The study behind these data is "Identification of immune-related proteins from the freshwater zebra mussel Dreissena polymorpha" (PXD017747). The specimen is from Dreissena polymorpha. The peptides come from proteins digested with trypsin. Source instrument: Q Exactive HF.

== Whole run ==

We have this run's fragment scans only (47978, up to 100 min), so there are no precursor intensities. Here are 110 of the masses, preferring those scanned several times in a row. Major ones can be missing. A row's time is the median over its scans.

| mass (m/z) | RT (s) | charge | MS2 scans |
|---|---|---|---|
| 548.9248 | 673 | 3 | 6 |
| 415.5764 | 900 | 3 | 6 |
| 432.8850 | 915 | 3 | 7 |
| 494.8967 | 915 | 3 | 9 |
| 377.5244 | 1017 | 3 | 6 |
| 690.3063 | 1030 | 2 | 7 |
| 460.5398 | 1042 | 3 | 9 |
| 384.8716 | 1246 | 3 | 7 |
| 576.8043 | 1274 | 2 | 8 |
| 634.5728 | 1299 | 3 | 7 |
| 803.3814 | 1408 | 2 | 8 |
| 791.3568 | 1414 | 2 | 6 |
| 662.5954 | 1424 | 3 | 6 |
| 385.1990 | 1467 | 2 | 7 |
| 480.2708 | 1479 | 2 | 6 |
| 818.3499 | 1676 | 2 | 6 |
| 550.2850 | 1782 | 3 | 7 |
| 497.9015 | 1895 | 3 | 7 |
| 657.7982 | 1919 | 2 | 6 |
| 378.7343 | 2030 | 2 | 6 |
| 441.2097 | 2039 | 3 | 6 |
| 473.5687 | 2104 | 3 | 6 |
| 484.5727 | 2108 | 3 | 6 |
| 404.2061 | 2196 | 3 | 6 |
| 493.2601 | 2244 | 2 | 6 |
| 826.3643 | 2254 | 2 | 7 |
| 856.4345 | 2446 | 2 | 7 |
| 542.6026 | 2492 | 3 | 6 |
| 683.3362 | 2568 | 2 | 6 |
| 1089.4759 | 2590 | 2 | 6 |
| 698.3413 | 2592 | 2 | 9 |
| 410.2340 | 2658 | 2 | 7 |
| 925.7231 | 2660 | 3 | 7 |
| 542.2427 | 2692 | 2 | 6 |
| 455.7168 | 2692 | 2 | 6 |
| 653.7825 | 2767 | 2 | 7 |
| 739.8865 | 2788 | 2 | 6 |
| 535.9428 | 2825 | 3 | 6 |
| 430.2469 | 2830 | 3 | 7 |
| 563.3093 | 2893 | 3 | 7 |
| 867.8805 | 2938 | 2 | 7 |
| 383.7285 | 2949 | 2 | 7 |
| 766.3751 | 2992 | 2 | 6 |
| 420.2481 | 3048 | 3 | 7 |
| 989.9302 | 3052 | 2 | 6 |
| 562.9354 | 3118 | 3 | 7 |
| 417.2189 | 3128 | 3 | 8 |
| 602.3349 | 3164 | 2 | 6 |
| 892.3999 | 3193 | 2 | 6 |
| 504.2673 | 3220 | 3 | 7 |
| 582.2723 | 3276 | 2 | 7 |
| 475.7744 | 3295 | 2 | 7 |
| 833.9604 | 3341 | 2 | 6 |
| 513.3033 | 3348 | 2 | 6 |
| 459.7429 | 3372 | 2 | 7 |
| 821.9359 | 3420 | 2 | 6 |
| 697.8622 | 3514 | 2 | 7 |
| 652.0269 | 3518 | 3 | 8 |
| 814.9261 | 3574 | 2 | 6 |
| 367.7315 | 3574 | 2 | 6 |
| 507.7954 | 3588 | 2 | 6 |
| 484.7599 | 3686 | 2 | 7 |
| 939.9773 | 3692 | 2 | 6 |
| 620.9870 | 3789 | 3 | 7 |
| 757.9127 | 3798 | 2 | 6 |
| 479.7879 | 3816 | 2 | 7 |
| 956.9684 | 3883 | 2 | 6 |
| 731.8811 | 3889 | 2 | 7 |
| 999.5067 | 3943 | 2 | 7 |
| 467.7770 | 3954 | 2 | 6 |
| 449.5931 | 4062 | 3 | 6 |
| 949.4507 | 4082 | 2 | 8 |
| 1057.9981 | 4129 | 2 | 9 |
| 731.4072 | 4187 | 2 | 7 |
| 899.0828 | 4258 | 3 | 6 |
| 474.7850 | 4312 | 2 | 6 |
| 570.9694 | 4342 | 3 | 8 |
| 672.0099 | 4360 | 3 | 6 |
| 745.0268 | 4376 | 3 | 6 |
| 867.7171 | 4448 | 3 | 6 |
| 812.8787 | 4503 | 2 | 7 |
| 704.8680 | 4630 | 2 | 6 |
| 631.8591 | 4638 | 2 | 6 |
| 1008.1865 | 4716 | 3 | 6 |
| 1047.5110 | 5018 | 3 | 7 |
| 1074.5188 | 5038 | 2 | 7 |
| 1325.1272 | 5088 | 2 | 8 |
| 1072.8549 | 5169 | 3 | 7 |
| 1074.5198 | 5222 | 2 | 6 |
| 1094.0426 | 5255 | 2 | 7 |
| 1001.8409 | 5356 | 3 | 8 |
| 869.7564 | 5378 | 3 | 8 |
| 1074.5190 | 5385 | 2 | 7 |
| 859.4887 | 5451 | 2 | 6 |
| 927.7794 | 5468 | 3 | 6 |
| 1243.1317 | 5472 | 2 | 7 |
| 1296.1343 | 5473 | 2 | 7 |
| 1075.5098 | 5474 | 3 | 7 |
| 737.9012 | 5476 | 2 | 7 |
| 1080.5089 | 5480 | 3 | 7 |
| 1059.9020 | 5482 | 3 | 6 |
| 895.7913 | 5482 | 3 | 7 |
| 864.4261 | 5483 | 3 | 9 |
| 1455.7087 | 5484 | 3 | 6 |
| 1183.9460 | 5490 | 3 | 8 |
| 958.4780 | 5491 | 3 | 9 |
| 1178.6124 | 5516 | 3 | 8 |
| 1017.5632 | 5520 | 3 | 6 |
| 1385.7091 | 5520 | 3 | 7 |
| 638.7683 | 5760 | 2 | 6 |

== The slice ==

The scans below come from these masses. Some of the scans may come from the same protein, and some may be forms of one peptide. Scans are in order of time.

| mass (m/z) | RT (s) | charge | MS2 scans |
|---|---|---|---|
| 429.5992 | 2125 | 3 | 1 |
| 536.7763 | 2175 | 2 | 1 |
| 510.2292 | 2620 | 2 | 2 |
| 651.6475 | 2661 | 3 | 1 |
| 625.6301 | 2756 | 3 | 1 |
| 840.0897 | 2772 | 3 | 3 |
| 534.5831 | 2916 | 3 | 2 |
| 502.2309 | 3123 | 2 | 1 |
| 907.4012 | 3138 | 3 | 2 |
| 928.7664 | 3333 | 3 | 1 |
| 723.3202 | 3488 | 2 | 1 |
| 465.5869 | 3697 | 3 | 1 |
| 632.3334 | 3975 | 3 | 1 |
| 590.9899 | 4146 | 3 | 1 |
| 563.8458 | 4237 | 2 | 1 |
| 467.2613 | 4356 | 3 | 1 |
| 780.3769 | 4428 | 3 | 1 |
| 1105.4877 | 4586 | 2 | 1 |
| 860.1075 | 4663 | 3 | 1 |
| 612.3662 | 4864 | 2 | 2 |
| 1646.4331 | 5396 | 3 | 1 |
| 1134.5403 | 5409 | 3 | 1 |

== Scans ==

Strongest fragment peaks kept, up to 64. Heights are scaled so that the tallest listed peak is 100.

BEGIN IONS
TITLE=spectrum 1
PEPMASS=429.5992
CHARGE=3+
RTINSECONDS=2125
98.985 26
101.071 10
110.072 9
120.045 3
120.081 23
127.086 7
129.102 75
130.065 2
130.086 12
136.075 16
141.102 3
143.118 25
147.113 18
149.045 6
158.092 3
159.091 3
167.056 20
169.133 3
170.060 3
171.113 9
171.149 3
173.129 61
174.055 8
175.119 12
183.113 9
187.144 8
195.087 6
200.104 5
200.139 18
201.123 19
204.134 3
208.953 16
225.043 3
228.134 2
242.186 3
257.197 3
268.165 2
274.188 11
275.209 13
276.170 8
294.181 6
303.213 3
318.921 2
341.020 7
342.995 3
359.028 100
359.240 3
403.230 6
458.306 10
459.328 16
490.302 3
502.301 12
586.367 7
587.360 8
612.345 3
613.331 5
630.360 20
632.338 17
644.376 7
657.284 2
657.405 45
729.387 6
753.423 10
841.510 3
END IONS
Peak labels: 129.102 -> y1-H2O; 143.118 -> a2; 120.081 -> imm(F); 147.113 -> y1; 632.338 -> b6; 459.328 -> y4; 275.209 -> y2; 130.086 -> y1-NH3; 171.113 -> b2; 729.387 -> b7; 841.510 -> y8; 257.197 -> y2-H2O
Suggested sequence: GLFKGEPVAIKK (confidence 99%)
Source protein: Tyrosine-protein kinase (DPMN_115108, A0A9D4QTG2)

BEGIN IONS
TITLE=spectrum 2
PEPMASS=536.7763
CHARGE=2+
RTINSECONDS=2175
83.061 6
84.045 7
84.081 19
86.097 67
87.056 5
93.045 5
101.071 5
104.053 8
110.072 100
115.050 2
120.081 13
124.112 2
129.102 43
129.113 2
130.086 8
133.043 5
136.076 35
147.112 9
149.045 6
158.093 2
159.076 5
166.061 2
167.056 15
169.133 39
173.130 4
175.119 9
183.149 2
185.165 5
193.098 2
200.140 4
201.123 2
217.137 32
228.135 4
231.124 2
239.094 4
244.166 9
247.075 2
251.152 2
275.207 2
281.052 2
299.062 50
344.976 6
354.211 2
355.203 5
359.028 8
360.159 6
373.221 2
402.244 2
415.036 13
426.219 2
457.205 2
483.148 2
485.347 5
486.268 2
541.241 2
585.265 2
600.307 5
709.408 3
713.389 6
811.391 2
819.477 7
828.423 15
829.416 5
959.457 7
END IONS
Peak labels: 86.097 -> imm(L/I); 129.102 -> y1-H2O; 217.137 -> a2; 84.081 -> imm(K-NH3); 828.423 -> y7; 244.166 -> y2; 147.112 -> y1; 104.053 -> imm(M); 130.086 -> y1-NH3; 84.045 -> imm(Q-NH3); 959.457 -> y8; 360.159 -> b3; 713.389 -> y6; 101.071 -> imm(Q); 355.203 -> y3-NH3; 600.307 -> y5; 87.056 -> imm(N); 457.205 -> internal DLNN; 354.211 -> y3-H2O; 486.268 -> y4; 811.391 -> b7-H2O
Suggested sequence: IMDLNNQPK (confidence 99%)
Source protein: non-specific serine/threonine protein kinase (DPMN_004239, A0A9D4MPZ4)

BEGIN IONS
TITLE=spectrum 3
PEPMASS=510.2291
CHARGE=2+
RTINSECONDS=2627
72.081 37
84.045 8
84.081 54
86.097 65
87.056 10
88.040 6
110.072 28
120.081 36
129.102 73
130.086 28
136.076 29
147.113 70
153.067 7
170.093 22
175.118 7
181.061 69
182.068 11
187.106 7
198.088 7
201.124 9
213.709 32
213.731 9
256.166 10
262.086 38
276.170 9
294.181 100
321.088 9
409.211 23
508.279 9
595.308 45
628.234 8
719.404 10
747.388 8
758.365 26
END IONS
Peak labels: 294.181 -> y2; 129.102 -> y1-H2O; 147.113 -> y1; 84.081 -> imm(K-NH3); 595.308 -> y5; 262.086 -> b2; 72.081 -> imm(V); 120.081 -> imm(F); 136.076 -> imm(Y); 130.086 -> y1-NH3; 758.365 -> y6; 409.211 -> y3; 87.056 -> a1; 508.279 -> y4; 276.170 -> y2-H2O; 198.088 -> b2-CH4SO; 187.106 -> internal SV; 88.040 -> imm(D)
Suggested sequence: NM(ox)YSVDFK (confidence 99%)
Source protein: Transglutaminase-like domain-containing protein (DPMN_165243, A0A9D4EVQ6)

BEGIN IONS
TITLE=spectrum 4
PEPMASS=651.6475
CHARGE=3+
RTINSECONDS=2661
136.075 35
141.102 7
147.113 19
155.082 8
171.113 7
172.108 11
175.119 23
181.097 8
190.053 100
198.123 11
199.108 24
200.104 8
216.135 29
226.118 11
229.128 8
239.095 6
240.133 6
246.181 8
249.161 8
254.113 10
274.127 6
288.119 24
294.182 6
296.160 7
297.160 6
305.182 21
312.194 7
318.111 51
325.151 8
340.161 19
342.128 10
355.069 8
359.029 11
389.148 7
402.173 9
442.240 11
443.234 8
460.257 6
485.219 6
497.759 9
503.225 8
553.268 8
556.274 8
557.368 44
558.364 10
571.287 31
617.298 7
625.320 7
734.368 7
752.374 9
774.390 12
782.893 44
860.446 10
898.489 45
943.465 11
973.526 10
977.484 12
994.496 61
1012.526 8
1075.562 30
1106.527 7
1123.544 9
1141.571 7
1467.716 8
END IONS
Peak labels: 190.053 -> b1; 994.496 -> y9; 318.111 -> b2; 782.893 -> y14++; 571.287 -> internal PPTFQ; 305.182 -> y3; 340.161 -> internal PQN; 147.113 -> y1; 977.484 -> y9-NH3; 774.390 -> y14-NH3++; 442.240 -> y4; 254.113 -> b2-CH4SO; 752.374 -> y7-NH3; 497.759 -> y9++; 1467.716 -> y13; 325.151 -> b3-CH4SO; 553.268 -> y10-NH3++; 734.368 -> y13++; 389.148 -> b3; 296.160 -> internal PPT
Suggested sequence: (ac)-M(ox)QAPPTFQPQNVNHGTK (confidence 90%); else (ac)-M(ox)QAPPTQFPQNVNHGTK (confidence 5%)
The order of two neighbouring residues is in doubt.
Source protein: Transglutaminase-like domain-containing protein (DPMN_165243, A0A9D4EVQ6)

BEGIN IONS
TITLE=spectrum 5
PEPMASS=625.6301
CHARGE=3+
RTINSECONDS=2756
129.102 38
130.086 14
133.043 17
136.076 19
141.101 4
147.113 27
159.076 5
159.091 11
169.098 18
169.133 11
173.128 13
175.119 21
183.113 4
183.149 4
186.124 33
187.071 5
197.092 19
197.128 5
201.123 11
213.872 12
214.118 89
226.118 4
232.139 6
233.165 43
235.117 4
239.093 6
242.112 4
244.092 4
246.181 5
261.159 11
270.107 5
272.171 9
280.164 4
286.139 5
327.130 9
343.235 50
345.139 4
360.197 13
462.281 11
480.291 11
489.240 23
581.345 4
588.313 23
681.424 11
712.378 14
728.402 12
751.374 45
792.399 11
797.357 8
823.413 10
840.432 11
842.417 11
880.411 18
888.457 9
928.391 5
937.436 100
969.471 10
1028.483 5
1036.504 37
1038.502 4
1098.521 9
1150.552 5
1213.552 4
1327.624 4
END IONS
Peak labels: nothing assigned
Suggested sequence: unassigned

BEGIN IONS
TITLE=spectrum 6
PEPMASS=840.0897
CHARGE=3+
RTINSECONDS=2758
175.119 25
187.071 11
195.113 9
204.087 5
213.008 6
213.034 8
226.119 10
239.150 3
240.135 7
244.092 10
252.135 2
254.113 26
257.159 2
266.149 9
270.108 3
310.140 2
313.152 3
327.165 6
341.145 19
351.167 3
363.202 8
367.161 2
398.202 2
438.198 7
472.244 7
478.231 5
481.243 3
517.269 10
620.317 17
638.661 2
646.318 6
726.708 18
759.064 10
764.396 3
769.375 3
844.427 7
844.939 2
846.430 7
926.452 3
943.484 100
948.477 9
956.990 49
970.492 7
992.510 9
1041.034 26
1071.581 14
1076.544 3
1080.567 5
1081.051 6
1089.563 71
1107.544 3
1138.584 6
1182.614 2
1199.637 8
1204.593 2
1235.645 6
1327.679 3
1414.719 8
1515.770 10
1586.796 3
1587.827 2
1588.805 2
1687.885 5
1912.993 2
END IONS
Peak labels: 943.484 -> y8; 1089.563 -> y20++; 956.990 -> y17++; 1041.034 -> y19++; 175.119 -> y1; 341.145 -> b4; 1071.581 -> y9; 187.071 -> b2; 226.119 -> internal PQ; 517.269 -> y4; 759.064 -> y21+++; 1515.770 -> y13; 244.092 -> b3; 266.149 -> internal PPA; 948.477 -> y17-NH3++; 992.510 -> y18++; 195.113 -> internal PP; 363.202 -> internal PPPA; 1414.719 -> y12; 1199.637 -> y10; 844.427 -> y15++; 472.244 -> y8++; 438.198 -> b5; 846.430 -> y7; 1081.051 -> y20-NH3++; 646.318 -> y5; 327.165 -> internal PQT; 1687.885 -> y15; 1080.567 -> y20-H2O++; 926.452 -> y8-NH3; 313.152 -> a4; 1327.679 -> y11; 1586.796 -> y14; 1912.993 -> y17; 252.135 -> internal GPP; 1182.614 -> y10-NH3; 257.159 -> internal QK; 398.202 -> internal APQT
Suggested sequence: DAGPPPAPQTATSQQKPSLENIDR (confidence 99%)
Source protein: Transglutaminase-like domain-containing protein (DPMN_165243, A0A9D4EVQ6)

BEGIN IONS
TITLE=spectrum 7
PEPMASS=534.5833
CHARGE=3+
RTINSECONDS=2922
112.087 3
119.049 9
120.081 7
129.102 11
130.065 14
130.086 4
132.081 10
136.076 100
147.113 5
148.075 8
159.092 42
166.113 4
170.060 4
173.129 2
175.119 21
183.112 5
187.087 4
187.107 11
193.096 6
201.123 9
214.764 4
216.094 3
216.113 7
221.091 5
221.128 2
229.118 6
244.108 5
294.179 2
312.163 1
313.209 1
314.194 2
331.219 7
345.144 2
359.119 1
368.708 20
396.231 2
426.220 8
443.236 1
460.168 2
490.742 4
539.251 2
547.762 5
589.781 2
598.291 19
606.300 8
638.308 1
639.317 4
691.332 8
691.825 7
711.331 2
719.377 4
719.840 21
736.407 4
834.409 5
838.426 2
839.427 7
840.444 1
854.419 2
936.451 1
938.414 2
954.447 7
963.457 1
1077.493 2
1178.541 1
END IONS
Peak labels: 136.076 -> imm(Y); 159.092 -> imm(W); 175.119 -> y1; 719.840 -> y11++; 368.708 -> y5++; 598.291 -> y9++; 201.123 -> internal DI-CO; 606.300 -> y4-NH3; 426.220 -> y6++; 691.332 -> y10++; 331.219 -> y2; 216.113 -> internal GW-CO; 193.096 -> a2; 229.118 -> internal DI; 221.091 -> b2; 244.108 -> internal GW; 834.409 -> y6-NH3; 547.762 -> y8++; 719.377 -> y5-NH3; 736.407 -> y5; 166.113 -> y2++; 490.742 -> y7++; 112.087 -> imm(R-NH3); 314.194 -> y2-NH3; 539.251 -> y8-NH3++; 1077.493 -> y8-NH3; 460.168 -> internal TNED; 1178.541 -> y9-NH3; 443.236 -> y3-NH3; 963.457 -> y7-NH3; 313.209 -> y2-H2O; 359.119 -> internal NED; 312.163 -> y4++
Suggested sequence: YGWTNEDIYERR (confidence 99%)
Source protein: C-type lectin domain-containing protein (DPMN_099167, A0A9D4R663)

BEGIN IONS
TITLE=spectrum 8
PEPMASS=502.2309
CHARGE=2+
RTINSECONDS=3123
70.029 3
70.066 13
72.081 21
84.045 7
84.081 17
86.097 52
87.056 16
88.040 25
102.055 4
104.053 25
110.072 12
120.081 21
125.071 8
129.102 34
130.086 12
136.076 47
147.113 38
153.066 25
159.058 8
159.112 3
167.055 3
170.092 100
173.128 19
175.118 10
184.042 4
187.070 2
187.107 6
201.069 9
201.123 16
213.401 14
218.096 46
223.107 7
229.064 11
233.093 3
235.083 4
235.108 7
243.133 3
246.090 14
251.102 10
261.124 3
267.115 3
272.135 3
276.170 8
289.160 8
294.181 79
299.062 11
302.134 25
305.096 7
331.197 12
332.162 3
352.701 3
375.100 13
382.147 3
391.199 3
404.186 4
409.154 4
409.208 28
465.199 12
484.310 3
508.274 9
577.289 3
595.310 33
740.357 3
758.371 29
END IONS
Relative to scan 3, the neutral mass is about 16.00 Da lighter. The peaks in common include that scan's y1, y2, y3, y4, y5 and y6. Moved by the same mass: that scan's b2 to 246.090.
Peak labels: 294.181 -> y2; 136.076 -> imm(Y); 218.096 -> a2; 147.113 -> y1; 129.102 -> y1-H2O; 595.310 -> y5; 758.371 -> y6; 409.208 -> y3; 302.134 -> internal SVD; 104.053 -> imm(M); 88.040 -> imm(D); 72.081 -> imm(V); 120.081 -> imm(F); 84.081 -> imm(K-NH3); 87.056 -> a1; 246.090 -> b2; 465.199 -> internal YSVD; 130.086 -> y1-NH3; 229.064 -> b2-NH3; 251.102 -> internal YS; 508.274 -> y4; 276.170 -> y2-H2O; 223.107 -> internal YS-CO; 187.107 -> internal SV; 409.154 -> b3; 159.112 -> internal SV-CO; 391.199 -> y3-H2O; 740.357 -> y6-H2O; 233.093 -> internal YS-H2O
Suggested sequence: NMYSVDFK (confidence 99%)
Source protein: Transglutaminase-like domain-containing protein (DPMN_165243, A0A9D4EVQ6)

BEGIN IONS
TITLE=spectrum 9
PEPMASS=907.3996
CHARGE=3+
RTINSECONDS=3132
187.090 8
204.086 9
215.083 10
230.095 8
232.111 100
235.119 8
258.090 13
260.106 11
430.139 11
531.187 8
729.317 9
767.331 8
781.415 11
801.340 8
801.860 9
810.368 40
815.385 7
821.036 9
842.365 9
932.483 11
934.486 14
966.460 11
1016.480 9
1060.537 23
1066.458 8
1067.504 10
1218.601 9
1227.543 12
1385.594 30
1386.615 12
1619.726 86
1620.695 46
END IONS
Peak labels: 232.111 -> a2; 1619.726 -> y16; 810.368 -> y16++; 1385.594 -> y14; 258.090 -> internal PC(cam); 1227.543 -> y12; 430.139 -> internal PC(cam)GD; 260.106 -> b2; 781.415 -> y7; 1067.504 -> y11; 821.036 -> y24+++; 801.860 -> y16-NH3++; 1016.480 -> y20++; 531.187 -> internal PC(cam)GDT; 230.095 -> internal PC(cam)-CO; 235.119 -> internal PH
Suggested sequence: C(cam)VPC(cam)GDTPTIPHGTC(cam)GGGDYTIGATR (confidence 90%)
Source protein: Uncharacterized protein (DPMN_012695, A0A9D4N6H0)

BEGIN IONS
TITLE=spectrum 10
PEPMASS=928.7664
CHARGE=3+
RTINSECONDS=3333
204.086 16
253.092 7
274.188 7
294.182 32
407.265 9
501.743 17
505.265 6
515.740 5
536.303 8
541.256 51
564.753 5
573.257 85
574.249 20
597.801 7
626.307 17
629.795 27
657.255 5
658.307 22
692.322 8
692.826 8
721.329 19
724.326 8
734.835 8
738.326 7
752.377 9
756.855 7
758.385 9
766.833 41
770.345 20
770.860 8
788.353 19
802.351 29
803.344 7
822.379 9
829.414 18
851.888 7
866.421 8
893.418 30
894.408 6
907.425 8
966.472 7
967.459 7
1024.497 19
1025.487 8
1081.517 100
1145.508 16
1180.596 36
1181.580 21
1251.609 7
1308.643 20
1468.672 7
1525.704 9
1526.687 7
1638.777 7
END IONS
Peak labels: 1180.596 -> y10; 294.182 -> y2; 1308.643 -> y12; 1525.704 -> y14; 407.265 -> y3; 752.377 -> y6; 866.421 -> y7; 536.303 -> y4; 967.459 -> y8
Suggested sequence: IFNEMEAHDLGC(cam)GAGGRTNSEEIFK isolated at M+2 (confidence 85%); else something unlisted (confidence 15%)
Source protein: EGF-like domain-containing protein (DPMN_149418, A0A9D4FDH8)

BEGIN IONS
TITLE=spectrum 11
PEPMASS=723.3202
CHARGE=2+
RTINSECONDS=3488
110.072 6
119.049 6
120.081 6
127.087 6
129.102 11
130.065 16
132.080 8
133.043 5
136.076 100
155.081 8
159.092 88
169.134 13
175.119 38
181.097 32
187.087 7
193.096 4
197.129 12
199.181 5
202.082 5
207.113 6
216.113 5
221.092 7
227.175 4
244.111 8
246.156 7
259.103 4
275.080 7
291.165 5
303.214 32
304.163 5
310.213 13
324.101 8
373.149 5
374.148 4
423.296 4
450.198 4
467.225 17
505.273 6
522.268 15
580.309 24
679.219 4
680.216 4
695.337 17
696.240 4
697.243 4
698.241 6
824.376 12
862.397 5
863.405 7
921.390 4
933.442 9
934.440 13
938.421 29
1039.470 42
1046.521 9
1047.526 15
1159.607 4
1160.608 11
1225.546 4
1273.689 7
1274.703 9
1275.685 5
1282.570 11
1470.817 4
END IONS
Against scan 7, this peptide measures about 156.10 Da lighter. Shared peaks include that scan's b2 and y1. Moved by the same mass: that scan's y5 to 580.309 (y4 here).
Peak labels: 136.076 -> imm(Y); 159.092 -> imm(W); 1039.470 -> y8; 175.119 -> y1; 938.421 -> y7; 580.309 -> y4; 695.337 -> y5; 467.225 -> y3; 824.376 -> y6; 1282.570 -> y10; 221.092 -> b2; 304.163 -> y2; 921.390 -> y7-NH3; 450.198 -> y3-NH3; 193.096 -> a2; 1225.546 -> y9
Suggested sequence: YGWTNEDIYER (confidence 99%)
Source protein: C-type lectin domain-containing protein (DPMN_099167, A0A9D4R663)

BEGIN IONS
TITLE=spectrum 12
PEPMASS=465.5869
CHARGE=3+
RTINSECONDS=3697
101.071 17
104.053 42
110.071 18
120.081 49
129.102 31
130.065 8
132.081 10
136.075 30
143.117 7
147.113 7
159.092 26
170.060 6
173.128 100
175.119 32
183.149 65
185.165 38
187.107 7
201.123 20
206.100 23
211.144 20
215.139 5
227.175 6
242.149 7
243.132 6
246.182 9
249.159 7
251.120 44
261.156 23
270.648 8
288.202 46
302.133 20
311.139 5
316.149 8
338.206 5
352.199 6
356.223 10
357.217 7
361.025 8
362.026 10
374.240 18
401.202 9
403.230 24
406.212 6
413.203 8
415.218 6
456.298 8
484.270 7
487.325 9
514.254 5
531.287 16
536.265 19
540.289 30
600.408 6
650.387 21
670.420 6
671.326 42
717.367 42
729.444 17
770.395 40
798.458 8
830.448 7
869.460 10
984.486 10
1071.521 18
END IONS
Peak labels: 183.149 -> a2; 671.326 -> y5; 104.053 -> imm(M); 770.395 -> y6; 175.119 -> y1; 540.289 -> y4; 403.230 -> y3; 302.133 -> internal SDV; 211.144 -> b2; 536.265 -> y9++; 110.071 -> imm(H); 1071.521 -> y9; 869.460 -> y7; 984.486 -> y8; 401.202 -> internal SDVV; 316.149 -> internal LSD; 270.648 -> y4++; 413.203 -> internal PLSD; 415.218 -> internal LSDV
Suggested sequence: IPLSDVVMHVER (confidence 99%)
Source protein: Tyrosine-protein kinase (DPMN_115108, A0A9D4QTG2)

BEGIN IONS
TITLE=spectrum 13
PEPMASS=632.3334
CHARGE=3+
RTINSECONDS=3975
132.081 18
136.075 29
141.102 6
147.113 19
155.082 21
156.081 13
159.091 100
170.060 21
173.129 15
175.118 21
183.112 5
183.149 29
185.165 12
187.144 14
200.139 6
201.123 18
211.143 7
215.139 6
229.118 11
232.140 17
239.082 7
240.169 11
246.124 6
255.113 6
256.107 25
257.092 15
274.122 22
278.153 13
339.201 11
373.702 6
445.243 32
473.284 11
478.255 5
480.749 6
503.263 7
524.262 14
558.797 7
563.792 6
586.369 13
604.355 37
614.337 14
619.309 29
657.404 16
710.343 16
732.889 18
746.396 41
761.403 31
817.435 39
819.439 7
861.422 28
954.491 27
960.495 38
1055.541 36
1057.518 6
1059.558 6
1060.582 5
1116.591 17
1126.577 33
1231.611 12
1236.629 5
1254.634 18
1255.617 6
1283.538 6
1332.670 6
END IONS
Peak labels: 159.091 -> imm(W); 817.435 -> y7; 1055.541 -> y9; 1126.577 -> y10; 761.403 -> y14++; 183.149 -> internal PI-CO; 619.309 -> y11-NH3++; 954.491 -> y8; 256.107 -> b2-H2O; 274.122 -> b2; 175.118 -> y1; 155.082 -> internal GP; 732.889 -> y13++; 1254.634 -> y11; 232.140 -> y2; 657.404 -> y6; 586.369 -> y5; 339.201 -> internal PIQ; 473.284 -> y4; 211.143 -> internal PI; 563.792 -> y10++; 246.124 -> a2; 1236.629 -> y11-H2O
Suggested sequence: WSVGPIQATHC(cam)ALQIGR isolated at M+1 (confidence 99%)
Source protein: Uncharacterized protein (DPMN_012695, A0A9D4N6H0)

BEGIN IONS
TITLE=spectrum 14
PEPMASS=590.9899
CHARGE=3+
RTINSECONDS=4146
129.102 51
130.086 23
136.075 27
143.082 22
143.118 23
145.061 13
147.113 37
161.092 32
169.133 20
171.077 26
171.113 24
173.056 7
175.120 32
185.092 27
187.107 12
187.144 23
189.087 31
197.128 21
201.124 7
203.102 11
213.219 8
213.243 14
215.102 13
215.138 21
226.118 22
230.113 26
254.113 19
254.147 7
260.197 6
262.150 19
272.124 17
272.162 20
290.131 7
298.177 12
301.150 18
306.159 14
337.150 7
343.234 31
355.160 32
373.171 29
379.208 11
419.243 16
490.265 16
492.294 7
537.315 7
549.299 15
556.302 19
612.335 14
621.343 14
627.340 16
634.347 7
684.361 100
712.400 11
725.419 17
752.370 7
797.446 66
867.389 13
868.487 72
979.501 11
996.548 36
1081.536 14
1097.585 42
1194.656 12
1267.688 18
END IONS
Peak labels: 684.361 -> y6; 868.487 -> y8; 797.446 -> y7; 1097.585 -> y10; 996.548 -> y9; 175.120 -> y1; 161.092 -> a2; 189.087 -> b2; 373.171 -> b4-H2O; 185.092 -> internal TT-H2O; 230.113 -> internal TQ; 171.077 -> b2-H2O; 171.113 -> internal IG; 187.144 -> internal TI-CO; 143.118 -> internal IG-CO; 215.138 -> internal TI; 197.128 -> internal TI-H2O; 272.162 -> internal TIG; 556.302 -> y4; 1267.688 -> y12; 301.150 -> internal TQA; 272.124 -> b3-H2O; 490.265 -> y9-NH3++; 627.340 -> y5; 419.243 -> y3; 549.299 -> y10++; 306.159 -> y2; 203.102 -> internal TT; 379.208 -> internal LGAH; 979.501 -> y9-NH3; 634.347 -> y12++; 290.131 -> b3
Suggested sequence: STTTIGLTQALGAHLMR (confidence 99%)
Source protein: C-1-tetrahydrofolate synthase, cytoplasmic (DPMN_089028, A0A9D4KVM2)

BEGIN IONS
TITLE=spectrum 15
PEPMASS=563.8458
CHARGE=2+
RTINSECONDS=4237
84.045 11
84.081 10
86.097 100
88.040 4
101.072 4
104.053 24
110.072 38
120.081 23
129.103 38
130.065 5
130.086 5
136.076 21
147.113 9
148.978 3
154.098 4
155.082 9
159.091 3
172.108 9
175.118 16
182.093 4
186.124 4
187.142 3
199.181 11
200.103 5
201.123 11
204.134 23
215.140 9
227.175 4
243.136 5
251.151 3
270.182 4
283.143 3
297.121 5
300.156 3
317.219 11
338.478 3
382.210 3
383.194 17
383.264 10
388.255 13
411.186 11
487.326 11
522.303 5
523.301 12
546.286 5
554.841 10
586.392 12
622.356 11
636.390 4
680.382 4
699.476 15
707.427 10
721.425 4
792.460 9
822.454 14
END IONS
Peak labels: 86.097 -> imm(L/I); 129.103 -> y1-H2O; 204.134 -> y2; 699.476 -> y7; 388.255 -> y4; 586.392 -> y6; 84.045 -> imm(Q-NH3); 317.219 -> y3; 487.326 -> y5; 411.186 -> b4-NH3; 199.181 -> internal IL-CO; 622.356 -> b6-H2O; 84.081 -> imm(K-NH3); 383.264 -> internal LVVA; 554.841 -> prec-H2O++; 172.108 -> a2; 792.460 -> b8-H2O; 147.113 -> y1; 130.086 -> y1-NH3; 200.103 -> b2; 297.121 -> b3-H2O; 186.124 -> y2-H2O; 227.175 -> internal IL; 721.425 -> b7-H2O; 101.072 -> a1; 270.182 -> internal VVA; 182.093 -> b2-H2O; 88.040 -> imm(D); 300.156 -> internal ADI
Suggested sequence: QADILVVAIGK (confidence 99%)
Source protein: C-1-tetrahydrofolate synthase, cytoplasmic (DPMN_089028, A0A9D4KVM2)

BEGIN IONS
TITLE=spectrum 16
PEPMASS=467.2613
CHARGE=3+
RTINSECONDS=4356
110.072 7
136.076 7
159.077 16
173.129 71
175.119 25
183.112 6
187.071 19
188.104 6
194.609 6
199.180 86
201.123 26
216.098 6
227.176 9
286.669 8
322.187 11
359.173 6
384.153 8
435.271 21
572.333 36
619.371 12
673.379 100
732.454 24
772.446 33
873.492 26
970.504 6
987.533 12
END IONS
Peak labels: 673.379 -> y5; 199.180 -> a2; 173.129 -> internal TV-CO; 572.333 -> y4; 772.446 -> y6; 873.492 -> y7; 201.123 -> internal TV; 175.119 -> y1; 435.271 -> y3; 187.071 -> internal DA; 159.077 -> internal DA-CO; 987.533 -> y8; 322.187 -> y2; 227.176 -> b2; 286.669 -> y4++; 110.072 -> imm(H); 970.504 -> y8-NH3; 183.112 -> internal TV-H2O; 188.104 -> internal NT-CO; 216.098 -> internal NT
Suggested sequence: LLDANTVTHLFR (confidence 99%)
Source protein: Proteasome subunit alpha type (DPMN_093928, A0A9D4R1C7)

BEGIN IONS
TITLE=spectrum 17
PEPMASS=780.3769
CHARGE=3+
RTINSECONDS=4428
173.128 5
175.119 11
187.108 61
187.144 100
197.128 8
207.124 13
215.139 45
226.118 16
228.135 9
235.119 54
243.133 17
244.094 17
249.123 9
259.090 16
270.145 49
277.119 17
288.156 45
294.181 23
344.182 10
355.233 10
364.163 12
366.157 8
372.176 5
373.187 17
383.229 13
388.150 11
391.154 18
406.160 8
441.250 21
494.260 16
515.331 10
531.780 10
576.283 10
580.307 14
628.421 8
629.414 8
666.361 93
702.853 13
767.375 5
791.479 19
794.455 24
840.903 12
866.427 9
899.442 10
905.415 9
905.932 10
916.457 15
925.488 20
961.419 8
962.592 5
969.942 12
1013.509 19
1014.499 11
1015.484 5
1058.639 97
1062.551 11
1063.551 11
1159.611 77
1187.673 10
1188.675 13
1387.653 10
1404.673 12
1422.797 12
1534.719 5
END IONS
Peak labels: 187.144 -> internal TL-CO; 666.361 -> y5; 1159.611 -> y9; 187.108 -> b2; 235.119 -> internal PH; 270.145 -> b3-H2O; 288.156 -> b3; 215.139 -> internal TL; 794.455 -> y6; 294.181 -> y2; 441.250 -> y3; 925.488 -> y7; 277.119 -> internal EF; 373.187 -> internal PQF; 243.133 -> internal LE; 244.094 -> internal EN; 259.090 -> internal EE; 226.118 -> internal PQ; 580.307 -> y9++; 383.229 -> b4-H2O; 207.124 -> internal PH-CO; 702.853 -> y11++; 840.903 -> y13++; 969.942 -> y15++; 1404.673 -> y11; 1063.551 -> y8 13C; 1062.551 -> y8; 388.150 -> internal EEF-H2O; 1387.653 -> y11-NH3; 344.182 -> internal TLE; 531.780 -> y8++; 249.123 -> internal EF-CO; 905.415 -> y14++; 197.128 -> internal TL-H2O; 406.160 -> internal EEF; 366.157 -> internal MPH; 372.176 -> internal LEE; 767.375 -> y12++
Suggested sequence: SVTLEEFENMPHMKPQFFK (confidence 99%)
Source protein: Transglutaminase-like domain-containing protein (DPMN_165243, A0A9D4EVQ6)
Probably co-isolated: KYQVYFSPHEPGIYILNIR (3+), giving 175.119 -> y1; 515.331 -> y4; 791.479 -> y6; 916.457 -> b7; 1013.509 -> b8; 1058.639 -> y9; 1187.673 -> y10

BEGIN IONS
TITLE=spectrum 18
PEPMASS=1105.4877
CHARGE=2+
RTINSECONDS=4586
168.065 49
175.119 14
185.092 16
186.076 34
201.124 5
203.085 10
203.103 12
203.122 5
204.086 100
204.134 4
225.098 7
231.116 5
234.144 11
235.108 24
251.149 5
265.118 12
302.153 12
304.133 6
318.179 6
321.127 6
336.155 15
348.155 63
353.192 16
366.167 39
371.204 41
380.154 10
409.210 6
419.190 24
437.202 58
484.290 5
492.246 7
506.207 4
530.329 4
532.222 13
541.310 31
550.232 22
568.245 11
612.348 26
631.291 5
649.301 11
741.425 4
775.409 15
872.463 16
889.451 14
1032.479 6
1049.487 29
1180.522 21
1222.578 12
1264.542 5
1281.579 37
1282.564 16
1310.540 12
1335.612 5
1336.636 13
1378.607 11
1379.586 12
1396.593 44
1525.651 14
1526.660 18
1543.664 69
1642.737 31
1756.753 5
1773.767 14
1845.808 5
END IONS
Peak labels: 1543.664 -> y13; 348.155 -> b3-H2O; 437.202 -> b4; 1396.593 -> y12; 371.204 -> y3; 366.167 -> b3; 1281.579 -> y11; 1642.737 -> y14; 541.310 -> y5; 1049.487 -> y9; 612.348 -> y6; 419.190 -> b4-H2O; 235.108 -> internal YA; 550.232 -> b5-H2O; 1180.522 -> y10; 1526.660 -> y13-NH3; 353.192 -> y3-H2O; 185.092 -> b2-H2O; 336.155 -> internal TYA; 775.409 -> y7; 1773.767 -> y15; 889.451 -> y8; 1525.651 -> y13-H2O; 203.103 -> b2; 302.153 -> internal AMV; 265.118 -> internal TY; 1379.586 -> y12-NH3; 234.144 -> y2; 1378.607 -> y12-H2O; 568.245 -> b5; 649.301 -> b6-H2O; 203.085 -> internal AM; 225.098 -> internal HS; 409.210 -> a4; 203.122 -> internal MV-CO; 251.149 -> internal LH; 1756.753 -> y15-NH3; 231.116 -> internal MV; 1264.542 -> y11-NH3; 484.290 -> y4
Suggested sequence: TTYAMVFDTMC(cam)NYAGLHSK (confidence 99%)
Source protein: Transglutaminase-like domain-containing protein (DPMN_165243, A0A9D4EVQ6)

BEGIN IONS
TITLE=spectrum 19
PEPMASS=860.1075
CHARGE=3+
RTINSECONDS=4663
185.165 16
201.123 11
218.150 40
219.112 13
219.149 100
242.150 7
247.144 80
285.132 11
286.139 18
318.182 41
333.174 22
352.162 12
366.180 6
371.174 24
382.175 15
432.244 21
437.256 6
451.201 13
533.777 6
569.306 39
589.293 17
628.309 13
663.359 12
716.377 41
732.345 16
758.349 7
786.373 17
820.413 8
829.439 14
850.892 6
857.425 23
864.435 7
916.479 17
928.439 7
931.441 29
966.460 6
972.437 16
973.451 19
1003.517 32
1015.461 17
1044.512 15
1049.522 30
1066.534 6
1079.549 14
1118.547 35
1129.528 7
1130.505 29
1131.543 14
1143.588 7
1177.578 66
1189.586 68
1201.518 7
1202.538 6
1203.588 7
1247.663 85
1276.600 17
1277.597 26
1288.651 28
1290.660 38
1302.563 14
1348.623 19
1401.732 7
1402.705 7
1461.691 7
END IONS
Peak labels: 219.149 -> a2; 247.144 -> b2; 1189.586 -> y11; 1177.578 -> b10; 318.182 -> b3; 716.377 -> y6; 218.150 -> y2; 569.306 -> y5; 1290.660 -> b11; 1118.547 -> y10; 1003.517 -> y9; 1049.522 -> b9; 1288.651 -> y12; 333.174 -> y3; 432.244 -> y4; 286.139 -> internal VAD; 916.479 -> y8; 589.293 -> b10++; 382.175 -> internal AFY; 451.201 -> internal HNAQ; 219.112 -> internal FA; 628.309 -> b5; 352.162 -> internal HVD; 201.123 -> y2-NH3; 285.132 -> internal FH; 242.150 -> internal QL; 864.435 -> b7; 1401.732 -> y13; 366.180 -> internal FAF
Suggested sequence: VFAFYVHNAQLVADSSIFHVDAK (confidence 99%)
Source protein: EGF-like domain-containing protein (DPMN_149418, A0A9D4FDH8)

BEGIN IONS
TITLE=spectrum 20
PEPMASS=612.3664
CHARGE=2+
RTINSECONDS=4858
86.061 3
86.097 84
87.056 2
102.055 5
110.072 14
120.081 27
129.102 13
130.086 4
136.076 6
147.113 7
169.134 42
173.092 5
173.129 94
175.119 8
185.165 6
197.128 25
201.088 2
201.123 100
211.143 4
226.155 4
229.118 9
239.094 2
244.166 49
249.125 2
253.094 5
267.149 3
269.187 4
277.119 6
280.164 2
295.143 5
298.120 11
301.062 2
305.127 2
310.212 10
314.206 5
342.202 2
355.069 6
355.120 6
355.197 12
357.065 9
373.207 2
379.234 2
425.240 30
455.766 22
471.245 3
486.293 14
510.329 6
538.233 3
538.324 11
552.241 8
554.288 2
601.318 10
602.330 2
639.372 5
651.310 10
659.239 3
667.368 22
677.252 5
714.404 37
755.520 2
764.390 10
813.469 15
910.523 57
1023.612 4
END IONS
Peak labels: 201.123 -> b2; 173.129 -> a2; 86.097 -> imm(L/I); 910.523 -> y8; 244.166 -> y2; 169.134 -> internal PV-CO; 714.404 -> y6; 425.240 -> internal PVLD; 197.128 -> internal PV; 667.368 -> internal PVLDIE; 455.766 -> y8++; 813.469 -> y7; 486.293 -> y4; 129.102 -> y1-H2O; 355.197 -> y3-H2O; 538.324 -> internal PVLDI; 601.318 -> y5; 310.212 -> internal LPV; 229.118 -> internal LD; 147.113 -> y1; 510.329 -> b5; 314.206 -> b3; 102.055 -> imm(E); 226.155 -> y2-H2O; 1023.612 -> y9; 130.086 -> y1-NH3; 211.143 -> internal LP; 471.245 -> internal LDIE; 373.207 -> y3; 342.202 -> internal LDI
Suggested sequence: SLLPVLDIEPK (confidence 99%)
Source protein: Sulfatase N-terminal domain-containing protein (DPMN_027439, A0A9D4RDG2)

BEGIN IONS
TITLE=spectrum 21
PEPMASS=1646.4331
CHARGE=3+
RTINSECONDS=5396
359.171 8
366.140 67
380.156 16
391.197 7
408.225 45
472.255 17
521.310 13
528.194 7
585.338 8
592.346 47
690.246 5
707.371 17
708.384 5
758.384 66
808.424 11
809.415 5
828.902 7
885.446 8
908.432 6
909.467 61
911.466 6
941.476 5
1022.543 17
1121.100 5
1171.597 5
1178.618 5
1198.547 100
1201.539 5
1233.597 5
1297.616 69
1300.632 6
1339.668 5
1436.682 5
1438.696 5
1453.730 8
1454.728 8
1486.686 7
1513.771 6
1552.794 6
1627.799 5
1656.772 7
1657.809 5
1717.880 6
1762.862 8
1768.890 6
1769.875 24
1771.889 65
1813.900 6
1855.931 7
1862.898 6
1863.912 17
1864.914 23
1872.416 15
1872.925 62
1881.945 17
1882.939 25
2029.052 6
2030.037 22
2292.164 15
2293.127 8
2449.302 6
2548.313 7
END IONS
Peak labels: nothing assigned
Suggested sequence: no confident match

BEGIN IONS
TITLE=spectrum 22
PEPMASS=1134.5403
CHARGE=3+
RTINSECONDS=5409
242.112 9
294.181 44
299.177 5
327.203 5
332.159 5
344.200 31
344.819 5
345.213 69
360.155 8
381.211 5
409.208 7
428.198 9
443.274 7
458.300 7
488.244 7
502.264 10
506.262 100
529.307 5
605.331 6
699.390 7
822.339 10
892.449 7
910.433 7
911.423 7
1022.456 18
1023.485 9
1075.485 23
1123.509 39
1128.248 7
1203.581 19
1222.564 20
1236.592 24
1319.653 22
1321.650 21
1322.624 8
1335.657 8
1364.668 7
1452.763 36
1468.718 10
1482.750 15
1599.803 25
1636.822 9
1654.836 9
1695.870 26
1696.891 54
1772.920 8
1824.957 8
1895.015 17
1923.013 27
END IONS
Peak labels: 506.262 -> y4; 294.181 -> y2; 344.200 -> b3-H2O; 1236.592 -> y22-H2O++; 1075.485 -> y18++; 1319.653 -> y11; 502.264 -> internal PGYLA; 1023.485 -> b9; 428.198 -> internal PMAQ; 360.155 -> internal PDF; 409.208 -> y3; 488.244 -> y4-H2O; 1364.668 -> b13; 892.449 -> y7; 605.331 -> y5
Suggested sequence: LFTC(cam)APGYLAVGNPMITC(cam)NPMAQWTVPDFK isolated at M+2 (confidence 85%); else something unlisted (confidence 15%)
Source protein: Uncharacterized protein (DPMN_012695, A0A9D4N6H0)

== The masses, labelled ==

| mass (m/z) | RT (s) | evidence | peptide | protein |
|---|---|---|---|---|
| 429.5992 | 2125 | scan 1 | GLFKGEPVAIKK | Tyrosine-protein kinase (A0A9D4QTG2) |
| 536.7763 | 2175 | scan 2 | IMDLNNQPK | non-specific serine/threonine protein kinase (A0A9D4MPZ4) |
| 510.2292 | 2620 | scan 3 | NM(ox)YSVDFK | Transglutaminase-like domain-containing protein (A0A9D4EVQ6) |
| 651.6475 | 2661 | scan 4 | (ac)-M(ox)QAPPTFQPQNVNHGTK | Transglutaminase-like domain-containing protein (A0A9D4EVQ6) |
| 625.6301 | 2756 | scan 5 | unknown | - |
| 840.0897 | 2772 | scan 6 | DAGPPPAPQTATSQQKPSLENIDR | Transglutaminase-like domain-containing protein (A0A9D4EVQ6) |
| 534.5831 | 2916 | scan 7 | YGWTNEDIYERR | C-type lectin domain-containing protein (A0A9D4R663) |
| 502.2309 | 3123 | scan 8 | NMYSVDFK | Transglutaminase-like domain-containing protein (A0A9D4EVQ6) |
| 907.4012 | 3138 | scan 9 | C(cam)VPC(cam)GDTPTIPHGTC(cam)GGGDYTIGATR | Uncharacterized protein (A0A9D4N6H0) |
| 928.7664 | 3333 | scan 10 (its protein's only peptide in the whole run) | IFNEMEAHDLGC(cam)GAGGRTNSEEIFK isolated at M+2 | EGF-like domain-containing protein (A0A9D4FDH8) (rests on one peptide) |
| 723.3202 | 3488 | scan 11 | YGWTNEDIYER | C-type lectin domain-containing protein (A0A9D4R663) |
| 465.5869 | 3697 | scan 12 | IPLSDVVMHVER | Tyrosine-protein kinase (A0A9D4QTG2) |
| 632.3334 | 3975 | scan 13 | WSVGPIQATHC(cam)ALQIGR isolated at M+1 | Uncharacterized protein (A0A9D4N6H0) |
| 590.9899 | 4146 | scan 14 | STTTIGLTQALGAHLMR | C-1-tetrahydrofolate synthase, cytoplasmic (A0A9D4KVM2) |
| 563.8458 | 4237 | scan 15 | QADILVVAIGK | C-1-tetrahydrofolate synthase, cytoplasmic (A0A9D4KVM2) |
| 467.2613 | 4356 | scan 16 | LLDANTVTHLFR | Proteasome subunit alpha type (A0A9D4R1C7) |
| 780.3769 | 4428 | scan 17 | SVTLEEFENMPHMKPQFFK | Transglutaminase-like domain-containing protein (A0A9D4EVQ6) |
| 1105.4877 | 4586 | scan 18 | TTYAMVFDTMC(cam)NYAGLHSK | Transglutaminase-like domain-containing protein (A0A9D4EVQ6) |
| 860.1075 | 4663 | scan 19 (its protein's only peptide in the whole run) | VFAFYVHNAQLVADSSIFHVDAK | EGF-like domain-containing protein (A0A9D4FDH8) (rests on one peptide) |
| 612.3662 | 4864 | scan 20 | SLLPVLDIEPK | Sulfatase N-terminal domain-containing protein (A0A9D4RDG2) |
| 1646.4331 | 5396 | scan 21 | unknown | - |
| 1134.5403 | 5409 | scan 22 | LFTC(cam)APGYLAVGNPMITC(cam)NPMAQWTVPDFK isolated at M+2 | Uncharacterized protein (A0A9D4N6H0) |

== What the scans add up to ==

- Scans 1 and 12: 2 peptides of Tyrosine-protein kinase (DPMN_115108, A0A9D4QTG2). These scans cover residues 211-222 and 390-401 of its 448 residues.
- Scans 3, 4, 6, 8, 17 and 18: 5 peptides of Transglutaminase-like domain-containing protein (DPMN_165243, A0A9D4EVQ6). These scans cover residues 1-17, 87-94, 618-641, 719-737 and 827-845 of its 1299 residues.
- Scans 7 and 11: 2 peptides of C-type lectin domain-containing protein (DPMN_099167, A0A9D4R663). These scans cover residues 178-189 of its 198 residues.
- Scans 9, 13 and 22: 3 peptides of Uncharacterized protein (DPMN_012695, A0A9D4N6H0). These scans cover residues 297-326, 439-464 and 1400-1416 of its 1446 residues.
- Scans 10 and 19: 2 peptides of EGF-like domain-containing protein (DPMN_149418, A0A9D4FDH8). These scans cover residues 22-44 and 99-123 of its 487 residues.
- Scans 14 and 15: 2 peptides of C-1-tetrahydrofolate synthase, cytoplasmic (DPMN_089028, A0A9D4KVM2). These scans cover residues 128-138 and 308-324 of its 856 residues.